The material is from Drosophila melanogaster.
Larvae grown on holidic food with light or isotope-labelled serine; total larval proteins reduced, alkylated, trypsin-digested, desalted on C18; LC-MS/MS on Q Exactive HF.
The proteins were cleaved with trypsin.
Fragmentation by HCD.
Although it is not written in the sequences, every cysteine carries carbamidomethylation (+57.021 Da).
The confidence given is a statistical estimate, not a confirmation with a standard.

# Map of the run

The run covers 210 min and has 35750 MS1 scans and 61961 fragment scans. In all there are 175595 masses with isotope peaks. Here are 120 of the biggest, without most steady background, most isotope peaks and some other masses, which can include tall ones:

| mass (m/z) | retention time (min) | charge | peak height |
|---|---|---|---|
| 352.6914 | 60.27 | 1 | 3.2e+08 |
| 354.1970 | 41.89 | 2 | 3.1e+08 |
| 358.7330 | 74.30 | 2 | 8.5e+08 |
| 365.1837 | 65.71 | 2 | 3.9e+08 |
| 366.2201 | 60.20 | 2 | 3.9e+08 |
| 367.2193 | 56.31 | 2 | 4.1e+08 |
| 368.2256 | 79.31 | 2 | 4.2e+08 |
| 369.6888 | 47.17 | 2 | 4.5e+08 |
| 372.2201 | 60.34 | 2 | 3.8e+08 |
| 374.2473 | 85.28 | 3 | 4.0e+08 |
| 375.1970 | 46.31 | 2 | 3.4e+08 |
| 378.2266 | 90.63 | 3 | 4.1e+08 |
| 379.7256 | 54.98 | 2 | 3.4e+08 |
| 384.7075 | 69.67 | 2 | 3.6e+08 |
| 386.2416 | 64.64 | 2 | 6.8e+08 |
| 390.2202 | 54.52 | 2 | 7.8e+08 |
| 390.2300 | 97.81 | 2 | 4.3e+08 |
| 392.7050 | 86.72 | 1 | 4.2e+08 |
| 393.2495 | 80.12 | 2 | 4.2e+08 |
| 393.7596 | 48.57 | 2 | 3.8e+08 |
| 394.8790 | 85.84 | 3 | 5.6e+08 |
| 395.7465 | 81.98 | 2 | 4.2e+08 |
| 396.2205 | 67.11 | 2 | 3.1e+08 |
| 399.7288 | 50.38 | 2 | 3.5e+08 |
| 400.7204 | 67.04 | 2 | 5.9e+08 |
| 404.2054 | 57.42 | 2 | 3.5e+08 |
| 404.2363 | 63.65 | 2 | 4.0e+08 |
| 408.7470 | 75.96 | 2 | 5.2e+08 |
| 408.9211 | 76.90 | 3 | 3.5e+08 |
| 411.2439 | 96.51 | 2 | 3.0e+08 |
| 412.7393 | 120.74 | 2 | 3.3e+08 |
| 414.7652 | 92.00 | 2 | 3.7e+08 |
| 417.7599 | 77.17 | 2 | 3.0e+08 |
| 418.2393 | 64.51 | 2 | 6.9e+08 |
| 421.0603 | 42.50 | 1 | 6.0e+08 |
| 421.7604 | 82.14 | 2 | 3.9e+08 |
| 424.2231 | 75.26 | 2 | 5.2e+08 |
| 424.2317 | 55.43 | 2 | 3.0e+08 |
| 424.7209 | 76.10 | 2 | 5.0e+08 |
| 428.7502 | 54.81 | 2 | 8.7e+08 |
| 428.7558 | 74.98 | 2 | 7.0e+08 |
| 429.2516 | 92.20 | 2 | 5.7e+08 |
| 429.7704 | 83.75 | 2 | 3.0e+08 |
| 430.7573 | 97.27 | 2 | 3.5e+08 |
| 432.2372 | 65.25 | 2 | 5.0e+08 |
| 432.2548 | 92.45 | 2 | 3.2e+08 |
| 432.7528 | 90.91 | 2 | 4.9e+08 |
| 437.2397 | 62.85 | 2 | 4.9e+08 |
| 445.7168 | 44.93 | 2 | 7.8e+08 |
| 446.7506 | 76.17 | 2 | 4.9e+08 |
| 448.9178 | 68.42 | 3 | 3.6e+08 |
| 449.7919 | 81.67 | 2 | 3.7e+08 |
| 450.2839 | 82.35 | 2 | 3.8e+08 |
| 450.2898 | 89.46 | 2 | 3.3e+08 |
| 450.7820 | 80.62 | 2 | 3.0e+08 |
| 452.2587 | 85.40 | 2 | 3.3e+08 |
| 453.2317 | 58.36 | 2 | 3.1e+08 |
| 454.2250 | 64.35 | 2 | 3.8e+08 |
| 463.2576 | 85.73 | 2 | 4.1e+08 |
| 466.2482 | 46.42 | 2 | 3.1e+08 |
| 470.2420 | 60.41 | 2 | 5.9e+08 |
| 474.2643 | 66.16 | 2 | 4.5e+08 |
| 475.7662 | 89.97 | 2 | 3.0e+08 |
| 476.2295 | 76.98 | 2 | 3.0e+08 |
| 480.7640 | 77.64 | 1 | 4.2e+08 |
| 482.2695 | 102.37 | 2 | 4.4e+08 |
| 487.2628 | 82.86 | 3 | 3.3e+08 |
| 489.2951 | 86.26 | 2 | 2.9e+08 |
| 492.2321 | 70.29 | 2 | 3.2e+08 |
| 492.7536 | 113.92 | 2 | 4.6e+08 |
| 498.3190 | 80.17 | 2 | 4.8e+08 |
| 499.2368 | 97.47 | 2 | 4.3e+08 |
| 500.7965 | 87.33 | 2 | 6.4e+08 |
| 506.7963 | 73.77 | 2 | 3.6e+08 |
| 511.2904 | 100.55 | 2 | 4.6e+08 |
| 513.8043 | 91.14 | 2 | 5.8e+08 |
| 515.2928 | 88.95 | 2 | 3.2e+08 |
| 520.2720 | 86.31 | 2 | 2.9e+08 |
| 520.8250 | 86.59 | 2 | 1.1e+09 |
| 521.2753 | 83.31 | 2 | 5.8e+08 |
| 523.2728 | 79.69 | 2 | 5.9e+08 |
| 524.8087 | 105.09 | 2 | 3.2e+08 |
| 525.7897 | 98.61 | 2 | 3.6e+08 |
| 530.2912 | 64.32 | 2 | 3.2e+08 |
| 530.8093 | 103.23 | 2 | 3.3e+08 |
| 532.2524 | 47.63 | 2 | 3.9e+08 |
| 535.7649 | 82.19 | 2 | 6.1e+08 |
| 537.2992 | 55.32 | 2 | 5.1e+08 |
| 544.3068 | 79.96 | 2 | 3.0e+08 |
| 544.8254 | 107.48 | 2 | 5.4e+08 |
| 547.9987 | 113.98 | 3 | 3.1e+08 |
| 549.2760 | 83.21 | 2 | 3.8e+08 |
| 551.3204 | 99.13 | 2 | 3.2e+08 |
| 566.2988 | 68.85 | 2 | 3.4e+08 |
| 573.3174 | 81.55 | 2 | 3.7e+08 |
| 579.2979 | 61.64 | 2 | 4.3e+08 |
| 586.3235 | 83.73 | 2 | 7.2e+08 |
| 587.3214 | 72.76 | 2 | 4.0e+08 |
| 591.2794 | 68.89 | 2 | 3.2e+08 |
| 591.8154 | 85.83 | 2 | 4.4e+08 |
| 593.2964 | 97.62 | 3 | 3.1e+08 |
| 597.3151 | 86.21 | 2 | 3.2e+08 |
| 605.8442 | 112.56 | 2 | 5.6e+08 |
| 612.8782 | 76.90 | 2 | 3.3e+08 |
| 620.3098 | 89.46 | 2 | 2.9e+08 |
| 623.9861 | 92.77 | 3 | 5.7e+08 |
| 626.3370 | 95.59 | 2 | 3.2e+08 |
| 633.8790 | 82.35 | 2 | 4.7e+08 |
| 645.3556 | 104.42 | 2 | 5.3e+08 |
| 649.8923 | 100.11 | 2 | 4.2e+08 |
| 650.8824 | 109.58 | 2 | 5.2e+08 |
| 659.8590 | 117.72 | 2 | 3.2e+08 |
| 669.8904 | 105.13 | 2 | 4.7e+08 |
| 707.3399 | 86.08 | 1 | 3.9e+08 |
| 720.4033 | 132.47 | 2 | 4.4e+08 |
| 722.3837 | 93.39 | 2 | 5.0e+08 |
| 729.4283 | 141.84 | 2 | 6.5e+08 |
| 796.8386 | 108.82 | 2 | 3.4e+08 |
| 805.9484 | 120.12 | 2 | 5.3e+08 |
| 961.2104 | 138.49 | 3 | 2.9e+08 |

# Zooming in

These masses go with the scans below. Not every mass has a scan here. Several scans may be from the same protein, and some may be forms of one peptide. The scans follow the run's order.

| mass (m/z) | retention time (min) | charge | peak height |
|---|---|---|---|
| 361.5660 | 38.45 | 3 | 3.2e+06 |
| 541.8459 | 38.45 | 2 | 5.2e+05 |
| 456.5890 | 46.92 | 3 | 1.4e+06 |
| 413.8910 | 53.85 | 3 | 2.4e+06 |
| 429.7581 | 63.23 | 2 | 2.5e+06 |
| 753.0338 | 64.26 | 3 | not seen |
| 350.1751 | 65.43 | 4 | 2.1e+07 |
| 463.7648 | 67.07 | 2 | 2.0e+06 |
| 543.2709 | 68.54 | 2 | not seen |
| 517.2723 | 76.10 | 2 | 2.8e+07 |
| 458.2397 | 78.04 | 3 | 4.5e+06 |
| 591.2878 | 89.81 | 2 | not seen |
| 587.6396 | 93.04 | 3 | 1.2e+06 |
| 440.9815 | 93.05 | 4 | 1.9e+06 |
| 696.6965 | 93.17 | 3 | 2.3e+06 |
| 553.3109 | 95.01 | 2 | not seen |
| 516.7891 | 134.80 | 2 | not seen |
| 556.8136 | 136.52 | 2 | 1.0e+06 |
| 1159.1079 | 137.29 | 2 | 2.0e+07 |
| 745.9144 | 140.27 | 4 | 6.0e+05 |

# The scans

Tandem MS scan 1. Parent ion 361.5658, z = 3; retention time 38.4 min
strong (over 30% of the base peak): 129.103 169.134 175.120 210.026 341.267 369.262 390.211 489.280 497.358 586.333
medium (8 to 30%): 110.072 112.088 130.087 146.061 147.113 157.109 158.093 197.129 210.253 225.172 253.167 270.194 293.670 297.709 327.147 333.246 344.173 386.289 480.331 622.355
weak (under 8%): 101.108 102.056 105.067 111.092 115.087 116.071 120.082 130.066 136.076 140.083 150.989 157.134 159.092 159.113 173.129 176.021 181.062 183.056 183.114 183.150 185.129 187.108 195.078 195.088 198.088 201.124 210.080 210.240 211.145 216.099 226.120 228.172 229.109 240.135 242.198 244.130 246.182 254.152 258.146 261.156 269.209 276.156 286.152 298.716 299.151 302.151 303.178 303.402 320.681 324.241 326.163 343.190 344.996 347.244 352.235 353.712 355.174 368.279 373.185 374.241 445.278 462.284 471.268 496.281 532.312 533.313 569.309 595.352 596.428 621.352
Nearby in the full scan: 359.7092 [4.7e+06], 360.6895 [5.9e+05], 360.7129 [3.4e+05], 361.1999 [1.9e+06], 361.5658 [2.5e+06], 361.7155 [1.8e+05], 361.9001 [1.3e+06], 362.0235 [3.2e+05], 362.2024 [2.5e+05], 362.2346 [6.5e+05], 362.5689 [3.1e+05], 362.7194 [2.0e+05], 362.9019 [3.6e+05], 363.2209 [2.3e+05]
Top candidate: RLVKPVSQR, 0.99
Ions assigned:
y(1)	175.120
y(2)	303.178
y(3)	390.211
y(4)	489.280
y(5)	586.333
y(5)^2	293.670
b(2)	270.194
b(3)	369.262
b(4)	497.358
b(5)^2	297.709
b(6)^2	347.244
y(1)-H2O	157.109
y(1)-NH3	158.093
y(2)-NH3	286.152
y(3)-NH3	373.185
y(4)-H2O	471.268
y(5)-NH3	569.309
b(2)-NH3	253.167
b(3)-NH3	352.235
b(4)-NH3	480.331
a(2)	242.198
a(3)	341.267
int. VS-CO	159.113
int. PV-CO	169.134
int. VS	187.108
int. PV	197.129
int. SQ-H2O	198.088
int. SQ	216.099
int. VK	228.172
immonium K	101.108
immonium R-NH3	112.088

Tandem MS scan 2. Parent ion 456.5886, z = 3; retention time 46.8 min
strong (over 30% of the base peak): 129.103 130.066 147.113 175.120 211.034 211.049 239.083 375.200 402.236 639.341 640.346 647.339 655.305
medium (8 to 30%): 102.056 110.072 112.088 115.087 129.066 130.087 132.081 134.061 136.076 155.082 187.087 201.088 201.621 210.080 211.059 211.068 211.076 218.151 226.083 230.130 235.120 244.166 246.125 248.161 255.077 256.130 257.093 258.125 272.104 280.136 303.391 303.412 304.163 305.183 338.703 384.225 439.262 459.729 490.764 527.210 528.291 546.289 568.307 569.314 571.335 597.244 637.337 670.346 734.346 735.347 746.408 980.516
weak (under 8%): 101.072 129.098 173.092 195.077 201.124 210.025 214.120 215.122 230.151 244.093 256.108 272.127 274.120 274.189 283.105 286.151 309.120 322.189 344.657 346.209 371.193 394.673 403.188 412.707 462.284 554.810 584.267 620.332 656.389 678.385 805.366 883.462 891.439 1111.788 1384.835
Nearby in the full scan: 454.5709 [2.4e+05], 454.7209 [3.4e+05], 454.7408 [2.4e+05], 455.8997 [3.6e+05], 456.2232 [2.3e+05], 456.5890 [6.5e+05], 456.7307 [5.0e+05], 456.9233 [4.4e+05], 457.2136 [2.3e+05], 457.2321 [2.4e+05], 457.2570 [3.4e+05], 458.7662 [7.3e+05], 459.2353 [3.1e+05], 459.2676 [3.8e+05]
Top candidate: KMKPHVTIEER, 0.90
Ions assigned:
y(1)	175.120
y(2)	304.163
y(4)	546.289
y(5)	647.339
y(6)	746.408
y(7)	883.462
y(8)	980.516
y(8)^2	490.764
y(9)^2	554.810
y(10)^2	620.332
y(2)-H2O	286.151
immonium E	102.056
immonium H	110.072
immonium R-NH3	112.088

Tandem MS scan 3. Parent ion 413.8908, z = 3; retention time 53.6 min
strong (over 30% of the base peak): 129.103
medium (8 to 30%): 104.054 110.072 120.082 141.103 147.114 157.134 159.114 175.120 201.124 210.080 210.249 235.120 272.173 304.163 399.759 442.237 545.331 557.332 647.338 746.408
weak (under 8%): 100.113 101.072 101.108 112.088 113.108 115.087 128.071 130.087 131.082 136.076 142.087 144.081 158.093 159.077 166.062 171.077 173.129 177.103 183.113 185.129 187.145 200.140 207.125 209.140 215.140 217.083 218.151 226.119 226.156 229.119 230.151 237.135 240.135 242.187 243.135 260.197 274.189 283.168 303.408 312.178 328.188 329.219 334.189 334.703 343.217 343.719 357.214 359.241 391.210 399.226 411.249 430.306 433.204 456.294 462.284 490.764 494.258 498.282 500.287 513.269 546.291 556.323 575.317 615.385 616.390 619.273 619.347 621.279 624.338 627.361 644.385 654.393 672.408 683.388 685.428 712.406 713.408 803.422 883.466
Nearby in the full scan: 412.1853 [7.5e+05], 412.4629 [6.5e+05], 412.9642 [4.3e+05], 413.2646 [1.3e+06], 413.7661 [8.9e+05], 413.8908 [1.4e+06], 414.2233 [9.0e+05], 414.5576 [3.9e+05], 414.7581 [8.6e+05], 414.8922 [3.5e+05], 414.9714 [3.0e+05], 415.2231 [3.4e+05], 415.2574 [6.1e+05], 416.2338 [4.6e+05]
Against scan 2, the neutral mass is about 128.09 Da lighter. Recurring here: that scan's y(1), y(2), y(4), y(5), y(6), y(7) and y(8)^2.
Top candidate: MKPHVTIEER, 0.99
Ions assigned:
y(1)	175.120
y(2)	304.163
y(3)	433.204
y(4)	546.291
y(5)	647.338
y(6)	746.408
y(7)	883.466
y(7)^2	442.237
y(8)^2	490.764
b(4)	494.258
y(1)-NH3	158.093
b(5)-H2O	575.317
int. PHV	334.189
int. KPHV	462.284
immonium K	101.108
immonium M	104.054
immonium H	110.072
immonium R-NH3	112.088

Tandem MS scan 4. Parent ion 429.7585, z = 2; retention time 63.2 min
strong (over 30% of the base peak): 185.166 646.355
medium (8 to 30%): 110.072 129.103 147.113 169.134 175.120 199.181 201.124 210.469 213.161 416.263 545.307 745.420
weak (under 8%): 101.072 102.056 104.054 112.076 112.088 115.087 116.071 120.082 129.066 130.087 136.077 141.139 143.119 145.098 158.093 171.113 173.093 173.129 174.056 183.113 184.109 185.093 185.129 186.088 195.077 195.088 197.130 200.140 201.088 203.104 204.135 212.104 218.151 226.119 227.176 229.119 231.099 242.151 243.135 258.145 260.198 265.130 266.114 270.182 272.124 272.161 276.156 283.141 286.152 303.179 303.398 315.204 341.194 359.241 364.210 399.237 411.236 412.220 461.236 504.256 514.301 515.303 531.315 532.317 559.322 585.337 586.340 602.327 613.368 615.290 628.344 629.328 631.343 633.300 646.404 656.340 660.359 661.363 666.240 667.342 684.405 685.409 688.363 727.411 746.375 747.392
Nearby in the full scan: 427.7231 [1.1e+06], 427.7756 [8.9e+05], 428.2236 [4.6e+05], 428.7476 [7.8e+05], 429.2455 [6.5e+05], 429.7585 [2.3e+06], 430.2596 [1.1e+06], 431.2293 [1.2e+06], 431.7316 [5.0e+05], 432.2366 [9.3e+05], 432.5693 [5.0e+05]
Top candidate: LVTELQR, 0.99
Ions assigned:
y(1)	175.120
y(2)	303.179
y(3)	416.263
y(4)	545.307
y(5)	646.355
y(6)	745.420
b(2)	213.161
y(1)-NH3	158.093
y(2)-NH3	286.152
y(3)-NH3	399.237
y(5)-H2O	628.344
y(5)-NH3	629.328
y(6)-H2O	727.411
y(6)-H2O^2	364.210
a(2)	185.166
int. VT-CO	173.129
int. VT-H2O	183.113
int. VT	201.124
int. TE-CO	203.104
int. TE	231.099
int. LQ	242.151
int. EL	243.135
immonium Q	101.072
immonium E	102.056
immonium R-NH3	112.088

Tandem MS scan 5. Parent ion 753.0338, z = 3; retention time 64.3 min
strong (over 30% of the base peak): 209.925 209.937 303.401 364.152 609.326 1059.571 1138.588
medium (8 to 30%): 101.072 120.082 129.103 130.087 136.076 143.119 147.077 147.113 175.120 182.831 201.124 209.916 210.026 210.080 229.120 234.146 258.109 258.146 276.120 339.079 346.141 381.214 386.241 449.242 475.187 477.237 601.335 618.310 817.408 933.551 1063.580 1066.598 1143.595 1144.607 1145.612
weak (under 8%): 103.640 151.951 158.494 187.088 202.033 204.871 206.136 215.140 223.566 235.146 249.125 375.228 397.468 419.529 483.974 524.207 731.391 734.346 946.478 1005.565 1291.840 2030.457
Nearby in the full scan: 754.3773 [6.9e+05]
Top candidate: not identified

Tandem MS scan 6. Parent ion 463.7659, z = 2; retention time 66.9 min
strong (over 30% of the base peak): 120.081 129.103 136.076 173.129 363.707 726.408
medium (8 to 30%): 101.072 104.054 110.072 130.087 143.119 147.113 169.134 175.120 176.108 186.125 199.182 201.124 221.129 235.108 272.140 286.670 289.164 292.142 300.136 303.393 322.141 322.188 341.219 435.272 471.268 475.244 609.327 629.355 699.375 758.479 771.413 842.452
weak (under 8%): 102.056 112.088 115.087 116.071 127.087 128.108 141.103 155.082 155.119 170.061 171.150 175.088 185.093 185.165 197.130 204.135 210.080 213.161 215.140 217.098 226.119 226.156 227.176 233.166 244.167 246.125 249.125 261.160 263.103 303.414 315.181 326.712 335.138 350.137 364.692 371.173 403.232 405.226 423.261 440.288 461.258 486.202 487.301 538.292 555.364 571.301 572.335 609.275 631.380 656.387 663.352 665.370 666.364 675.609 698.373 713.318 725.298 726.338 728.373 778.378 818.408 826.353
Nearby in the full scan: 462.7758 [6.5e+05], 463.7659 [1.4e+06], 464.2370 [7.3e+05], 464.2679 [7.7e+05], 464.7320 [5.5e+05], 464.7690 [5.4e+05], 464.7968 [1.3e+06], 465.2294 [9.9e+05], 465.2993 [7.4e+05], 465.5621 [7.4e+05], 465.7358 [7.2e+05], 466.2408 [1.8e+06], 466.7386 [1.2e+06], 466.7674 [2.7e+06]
Top candidate: TVPGHIFR, 0.99
Ions assigned:
y(1)	175.120
y(2)	322.188
y(3)	435.272
y(4)	572.335
y(4)^2	286.670
y(5)	629.355
y(5)^2	315.181
y(6)	726.408
y(6)^2	363.707
b(2)	201.124
a(2)	173.129
int. PGH	292.142
int. PGHI	405.226
immonium H	110.072
immonium R-NH3	112.088
immonium F	120.081

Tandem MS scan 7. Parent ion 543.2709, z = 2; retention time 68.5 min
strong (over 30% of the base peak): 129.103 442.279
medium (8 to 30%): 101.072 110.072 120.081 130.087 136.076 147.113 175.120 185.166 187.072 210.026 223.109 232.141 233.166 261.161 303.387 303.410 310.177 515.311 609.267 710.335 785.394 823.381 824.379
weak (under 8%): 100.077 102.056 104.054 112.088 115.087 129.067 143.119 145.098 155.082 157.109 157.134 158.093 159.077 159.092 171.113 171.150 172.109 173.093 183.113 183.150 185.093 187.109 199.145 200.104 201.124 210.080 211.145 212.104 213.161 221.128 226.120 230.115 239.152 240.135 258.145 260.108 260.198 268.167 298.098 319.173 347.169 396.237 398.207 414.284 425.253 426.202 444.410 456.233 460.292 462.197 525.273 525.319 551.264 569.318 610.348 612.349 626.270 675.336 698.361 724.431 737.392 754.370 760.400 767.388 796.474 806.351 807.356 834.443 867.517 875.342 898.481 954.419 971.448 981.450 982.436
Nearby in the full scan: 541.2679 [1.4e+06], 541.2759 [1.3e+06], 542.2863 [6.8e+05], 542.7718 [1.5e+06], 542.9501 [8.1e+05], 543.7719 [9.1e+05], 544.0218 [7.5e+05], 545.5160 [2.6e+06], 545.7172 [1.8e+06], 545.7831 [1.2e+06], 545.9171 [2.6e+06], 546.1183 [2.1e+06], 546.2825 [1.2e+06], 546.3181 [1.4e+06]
Top candidate: DALSELHSGR at M+1, 0.90
Ions assigned:
y(1)	175.120
y(2)	232.141
y(3)	319.173
y(4)	456.233
y(5)	569.318
y(6)	698.361
y(7)	785.394
y(8)	898.481
b(2)	187.072
y(1)-H2O	157.109
y(1)-NH3	158.093
y(7)-H2O	767.388
a(2)	159.077
immonium E	102.056
immonium H	110.072
immonium R-NH3	112.088

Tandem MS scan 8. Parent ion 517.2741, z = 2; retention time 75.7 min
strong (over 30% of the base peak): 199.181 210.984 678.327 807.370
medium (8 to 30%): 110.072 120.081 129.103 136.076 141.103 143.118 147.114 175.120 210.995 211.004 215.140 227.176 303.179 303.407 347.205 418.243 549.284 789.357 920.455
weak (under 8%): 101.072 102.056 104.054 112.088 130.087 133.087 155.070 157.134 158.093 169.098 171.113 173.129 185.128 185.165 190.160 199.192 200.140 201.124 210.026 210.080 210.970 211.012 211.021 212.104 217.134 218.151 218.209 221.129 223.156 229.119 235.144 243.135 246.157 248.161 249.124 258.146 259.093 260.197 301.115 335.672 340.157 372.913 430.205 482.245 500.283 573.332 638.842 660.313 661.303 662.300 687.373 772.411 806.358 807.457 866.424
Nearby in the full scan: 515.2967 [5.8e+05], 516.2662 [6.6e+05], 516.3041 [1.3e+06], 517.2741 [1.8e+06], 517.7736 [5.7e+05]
Top candidate: LLEEMATAR, 0.99
Ions assigned:
y(1)	175.120
y(2)	246.157
y(3)	347.205
y(4)	418.243
y(5)	549.284
y(6)	678.327
y(7)	807.370
y(8)	920.455
b(2)	227.176
y(1)-NH3	158.093
y(6)-H2O	660.313
y(6)-NH3	661.303
y(7)-H2O	789.357
a(2)	199.181
int. LE-CO	215.140
int. LE	243.135
int. EE	259.093
immonium E	102.056
immonium M	104.054
immonium R-NH3	112.088

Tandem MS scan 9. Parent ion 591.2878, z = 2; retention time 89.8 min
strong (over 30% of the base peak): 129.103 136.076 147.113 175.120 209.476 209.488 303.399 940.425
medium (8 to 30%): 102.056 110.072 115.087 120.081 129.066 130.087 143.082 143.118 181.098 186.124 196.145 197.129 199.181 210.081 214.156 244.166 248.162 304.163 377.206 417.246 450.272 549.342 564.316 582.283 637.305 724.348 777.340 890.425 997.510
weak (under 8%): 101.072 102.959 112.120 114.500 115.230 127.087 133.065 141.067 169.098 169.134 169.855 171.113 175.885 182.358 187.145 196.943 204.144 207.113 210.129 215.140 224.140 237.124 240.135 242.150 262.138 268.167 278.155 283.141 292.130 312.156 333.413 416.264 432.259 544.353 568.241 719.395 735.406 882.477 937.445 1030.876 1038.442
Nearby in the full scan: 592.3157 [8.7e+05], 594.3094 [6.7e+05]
Top candidate: QLSECFLER, 0.99
Ions assigned:
y(1)	175.120
y(2)	304.163
y(3)	417.246
y(4)	564.316
y(5)	724.348
y(7)	940.425
b(2)	242.150
b(2)-H2O	224.140
b(3)-NH3	312.156
a(1)	101.072
a(2)	214.156
parent-H2O^2	582.283
immonium E	102.056
immonium F	120.081

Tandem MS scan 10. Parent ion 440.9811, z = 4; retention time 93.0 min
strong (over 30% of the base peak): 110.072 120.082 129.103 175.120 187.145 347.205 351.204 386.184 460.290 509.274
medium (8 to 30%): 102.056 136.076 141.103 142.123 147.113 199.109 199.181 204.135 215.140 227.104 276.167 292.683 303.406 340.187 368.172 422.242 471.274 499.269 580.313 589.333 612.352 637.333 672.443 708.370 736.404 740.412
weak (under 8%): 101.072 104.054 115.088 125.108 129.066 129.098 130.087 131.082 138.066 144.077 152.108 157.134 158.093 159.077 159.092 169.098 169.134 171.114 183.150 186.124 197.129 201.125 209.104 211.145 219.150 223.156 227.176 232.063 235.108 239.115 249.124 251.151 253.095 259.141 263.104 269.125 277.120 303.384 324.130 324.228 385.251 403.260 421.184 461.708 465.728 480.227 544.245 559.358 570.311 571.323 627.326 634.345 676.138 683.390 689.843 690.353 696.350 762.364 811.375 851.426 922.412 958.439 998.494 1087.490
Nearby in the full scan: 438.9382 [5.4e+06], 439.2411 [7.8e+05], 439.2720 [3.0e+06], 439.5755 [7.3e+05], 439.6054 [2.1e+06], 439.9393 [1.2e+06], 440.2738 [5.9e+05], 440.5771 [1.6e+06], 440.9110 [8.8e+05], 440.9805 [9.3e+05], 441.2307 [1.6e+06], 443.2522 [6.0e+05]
Top candidate: ITPAHDKFDFELATR, 0.99
Ions assigned:
y(1)	175.120
y(2)	276.167
y(3)	347.205
y(4)	460.290
y(5)	589.333
y(6)	736.404
y(7)	851.426
y(8)	998.494
y(11)^2	689.843
b(2)	215.140
y(1)-NH3	158.093
y(2)-NH3	259.141
y(5)-H2O	571.323
b(2)-H2O	197.129
a(2)	187.145
int. AHD	324.130
int. PAHD	421.184
int. PAHDKF	696.350
immonium E	102.056
immonium H	110.072
immonium F	120.082
Probable co-eluting peptide: FTHILAGASAFGK (3+), giving y(1) 147.113, y(2) 204.135, b(2) 249.124, y(3) 351.204, b(3) 386.184, y(4) 422.242, b(4) 499.269, y(5) 509.274, y(6) 580.313, b(5) 612.352, y(7) 637.333, b(6) 683.390, y(8) 708.370, b(7) 740.412

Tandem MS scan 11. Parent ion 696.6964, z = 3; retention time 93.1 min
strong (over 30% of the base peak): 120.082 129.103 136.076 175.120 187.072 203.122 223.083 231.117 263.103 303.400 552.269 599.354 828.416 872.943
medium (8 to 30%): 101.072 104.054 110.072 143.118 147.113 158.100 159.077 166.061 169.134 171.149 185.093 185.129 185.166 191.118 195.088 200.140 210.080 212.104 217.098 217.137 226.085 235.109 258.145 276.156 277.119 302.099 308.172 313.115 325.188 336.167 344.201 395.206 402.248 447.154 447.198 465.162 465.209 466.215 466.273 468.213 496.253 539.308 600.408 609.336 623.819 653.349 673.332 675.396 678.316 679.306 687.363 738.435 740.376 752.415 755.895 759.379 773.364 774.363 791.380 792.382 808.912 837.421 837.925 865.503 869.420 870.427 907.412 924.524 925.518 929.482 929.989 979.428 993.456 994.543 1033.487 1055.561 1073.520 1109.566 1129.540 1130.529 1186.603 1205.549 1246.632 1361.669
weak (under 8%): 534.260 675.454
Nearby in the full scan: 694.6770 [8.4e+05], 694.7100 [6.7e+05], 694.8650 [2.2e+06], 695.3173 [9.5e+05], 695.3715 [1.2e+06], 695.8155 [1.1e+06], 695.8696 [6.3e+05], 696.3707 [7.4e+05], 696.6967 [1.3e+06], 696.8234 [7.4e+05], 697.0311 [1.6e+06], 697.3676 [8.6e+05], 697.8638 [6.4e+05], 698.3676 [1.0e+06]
Top candidate: unknown
Some peaks fit a peptide that may have been co-isolated: DAGNYEMITGYR (2+), giving y(1) 175.120, b(2) 187.072, y(3) 395.206, y(4) 496.253, y(5) 609.336, y(6) 740.376, y(7) 869.420

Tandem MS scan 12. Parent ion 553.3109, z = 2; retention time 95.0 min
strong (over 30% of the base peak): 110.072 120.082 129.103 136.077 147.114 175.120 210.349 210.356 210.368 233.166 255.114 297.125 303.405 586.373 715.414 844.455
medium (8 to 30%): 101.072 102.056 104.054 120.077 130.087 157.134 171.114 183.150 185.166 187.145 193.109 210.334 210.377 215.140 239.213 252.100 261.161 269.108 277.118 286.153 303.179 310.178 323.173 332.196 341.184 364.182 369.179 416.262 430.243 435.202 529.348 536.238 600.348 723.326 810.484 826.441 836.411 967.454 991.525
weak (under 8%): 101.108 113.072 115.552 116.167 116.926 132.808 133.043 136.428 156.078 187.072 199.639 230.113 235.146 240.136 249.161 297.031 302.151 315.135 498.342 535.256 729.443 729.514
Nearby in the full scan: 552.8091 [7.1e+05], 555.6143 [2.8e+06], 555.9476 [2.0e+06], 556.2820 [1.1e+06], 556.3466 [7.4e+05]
Top candidate: LFEEGLIQR at M+1, 0.99
Ions assigned:
y(1)	175.120
y(2)	303.179
y(3)	416.262
y(4)	529.348
y(5)	586.373
y(6)	715.414
y(7)	844.455
y(8)	991.525
b(2)	261.161
y(2)-NH3	286.153
y(7)-H2O	826.441
a(2)	233.166
immonium Q	101.072
immonium E	102.056
immonium F	120.082

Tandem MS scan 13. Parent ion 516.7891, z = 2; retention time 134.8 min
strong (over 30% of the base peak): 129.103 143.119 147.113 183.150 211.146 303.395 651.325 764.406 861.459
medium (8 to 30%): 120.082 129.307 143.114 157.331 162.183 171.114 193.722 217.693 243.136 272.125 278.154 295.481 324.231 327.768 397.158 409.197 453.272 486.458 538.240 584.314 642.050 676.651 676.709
Top candidate: GLPLLEMMK at M+1, 0.99
Ions assigned:
y(1)	147.113
y(2)	278.154
y(3)	409.197
y(4)	538.240
y(5)	651.325
y(6)	764.406
y(7)	861.459
b(2)	171.114
y(1)-H2O	129.103
a(2)	143.119
int. LP-CO	183.150
int. LP	211.146
int. LE	243.136
int. LPL	324.231
int. PLLE	453.272
int. PLLEM	584.314

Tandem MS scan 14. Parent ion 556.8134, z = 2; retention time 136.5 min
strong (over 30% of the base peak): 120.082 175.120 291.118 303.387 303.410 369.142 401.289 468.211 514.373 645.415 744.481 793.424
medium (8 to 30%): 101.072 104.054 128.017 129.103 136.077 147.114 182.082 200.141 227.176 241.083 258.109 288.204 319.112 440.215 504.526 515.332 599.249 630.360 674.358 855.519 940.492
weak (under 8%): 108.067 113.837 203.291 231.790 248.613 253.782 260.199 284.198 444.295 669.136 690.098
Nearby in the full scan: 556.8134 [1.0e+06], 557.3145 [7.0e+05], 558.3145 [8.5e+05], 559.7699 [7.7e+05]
Top candidate: (-17.03)-QEQVMLLLR, 0.99
Ions assigned:
y(1)	175.120
y(2)	288.204
y(3)	401.289
y(4)	514.373
y(5)	645.415
y(6)	744.481
b(2)	241.083
b(3)	369.142
b(4)	468.211
b(5)	599.249
y(7)-NH3	855.519
a(4)	440.215
int. LL	227.176
int. EQ	258.109
immonium Q	101.072
immonium M	104.054

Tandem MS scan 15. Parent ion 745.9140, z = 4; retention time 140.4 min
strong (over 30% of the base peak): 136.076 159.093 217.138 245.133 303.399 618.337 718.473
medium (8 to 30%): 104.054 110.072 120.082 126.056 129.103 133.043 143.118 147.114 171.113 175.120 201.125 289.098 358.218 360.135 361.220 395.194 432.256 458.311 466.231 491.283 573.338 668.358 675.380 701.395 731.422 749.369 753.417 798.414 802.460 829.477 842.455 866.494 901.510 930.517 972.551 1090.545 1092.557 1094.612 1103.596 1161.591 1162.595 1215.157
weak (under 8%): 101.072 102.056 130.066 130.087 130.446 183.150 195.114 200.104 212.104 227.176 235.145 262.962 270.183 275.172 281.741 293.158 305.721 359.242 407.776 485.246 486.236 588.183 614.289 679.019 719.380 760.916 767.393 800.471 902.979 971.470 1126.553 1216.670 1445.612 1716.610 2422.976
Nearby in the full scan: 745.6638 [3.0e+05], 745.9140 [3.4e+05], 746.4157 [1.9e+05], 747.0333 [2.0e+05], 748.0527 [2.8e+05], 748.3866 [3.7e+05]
Top candidate: MLLPPPNVTGNLHLGHALMATVQDVIAR at M+2, 0.85
Ions assigned:
y(1)	175.120
y(3)	359.242
y(4)	458.311
y(5)	573.338
y(6)	701.395
y(7)	800.471
y(8)	901.510
y(9)	972.551
y(10)	1103.596
y(11)	1216.670
b(2)	245.133
b(3)	358.218
a(2)	217.138
immonium Q	101.072
immonium M	104.054
immonium H	110.072

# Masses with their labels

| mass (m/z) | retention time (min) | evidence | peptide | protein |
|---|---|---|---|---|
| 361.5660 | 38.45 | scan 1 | RLVKPVSQR | EG:63B12.11 |
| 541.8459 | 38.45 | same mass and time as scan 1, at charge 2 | RLVKPVSQR | EG:63B12.11 |
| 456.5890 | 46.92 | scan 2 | KMKPHVTIEER | EG:63B12.11 |
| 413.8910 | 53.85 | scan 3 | MKPHVTIEER | EG:63B12.11 |
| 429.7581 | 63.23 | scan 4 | LVTELQR | ValRS-m |
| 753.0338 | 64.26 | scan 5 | no label | - |
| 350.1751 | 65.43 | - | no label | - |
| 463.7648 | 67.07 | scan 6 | TVPGHIFR | EG:63B12.11 |
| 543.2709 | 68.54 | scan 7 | DALSELHSGR at M+1 | ValRS-m |
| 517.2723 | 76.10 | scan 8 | LLEEMATAR | mldr |
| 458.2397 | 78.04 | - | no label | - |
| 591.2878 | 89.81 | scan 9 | QLSECFLER | mldr |
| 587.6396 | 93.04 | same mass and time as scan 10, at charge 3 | ITPAHDKFDFELATR | ValRS-m |
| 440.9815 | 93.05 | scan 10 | ITPAHDKFDFELATR | ValRS-m |
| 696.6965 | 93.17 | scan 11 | no label | - |
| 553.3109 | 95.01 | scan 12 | LFEEGLIQR at M+1 | ValRS-m |
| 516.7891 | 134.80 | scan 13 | GLPLLEMMK at M+1 | mldr |
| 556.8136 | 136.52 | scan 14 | (-17.03)-QEQVMLLLR | EG:63B12.11 |
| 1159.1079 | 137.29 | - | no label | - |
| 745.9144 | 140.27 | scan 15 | MLLPPPNVTGNLHLGHALMATVQDVIAR at M+2 | ValRS-m |

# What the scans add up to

- Scans 1, 2, 3, 6 and 14: 5 peptides of EG:63B12.11 protein (EG:63B12.11, O97419). These scans cover residues 12-19, 23-31, 43-51 and 85-95 of its 106 residues.
- Scans 4, 7, 10, 12 and 15: 5 peptides of valine--tRNA ligase (ValRS-m, Q9VSR7). These scans cover residues 77-104, 200-208, 338-352, 434-443 and 945-951 of its 994 residues.
- Scans 8, 9 and 13: 3 peptides of Mitochondrial ribonuclease P catalytic subunit (mldr, Q9W413). These scans cover residues 175-183, 214-222 and 313-321 of its 544 residues.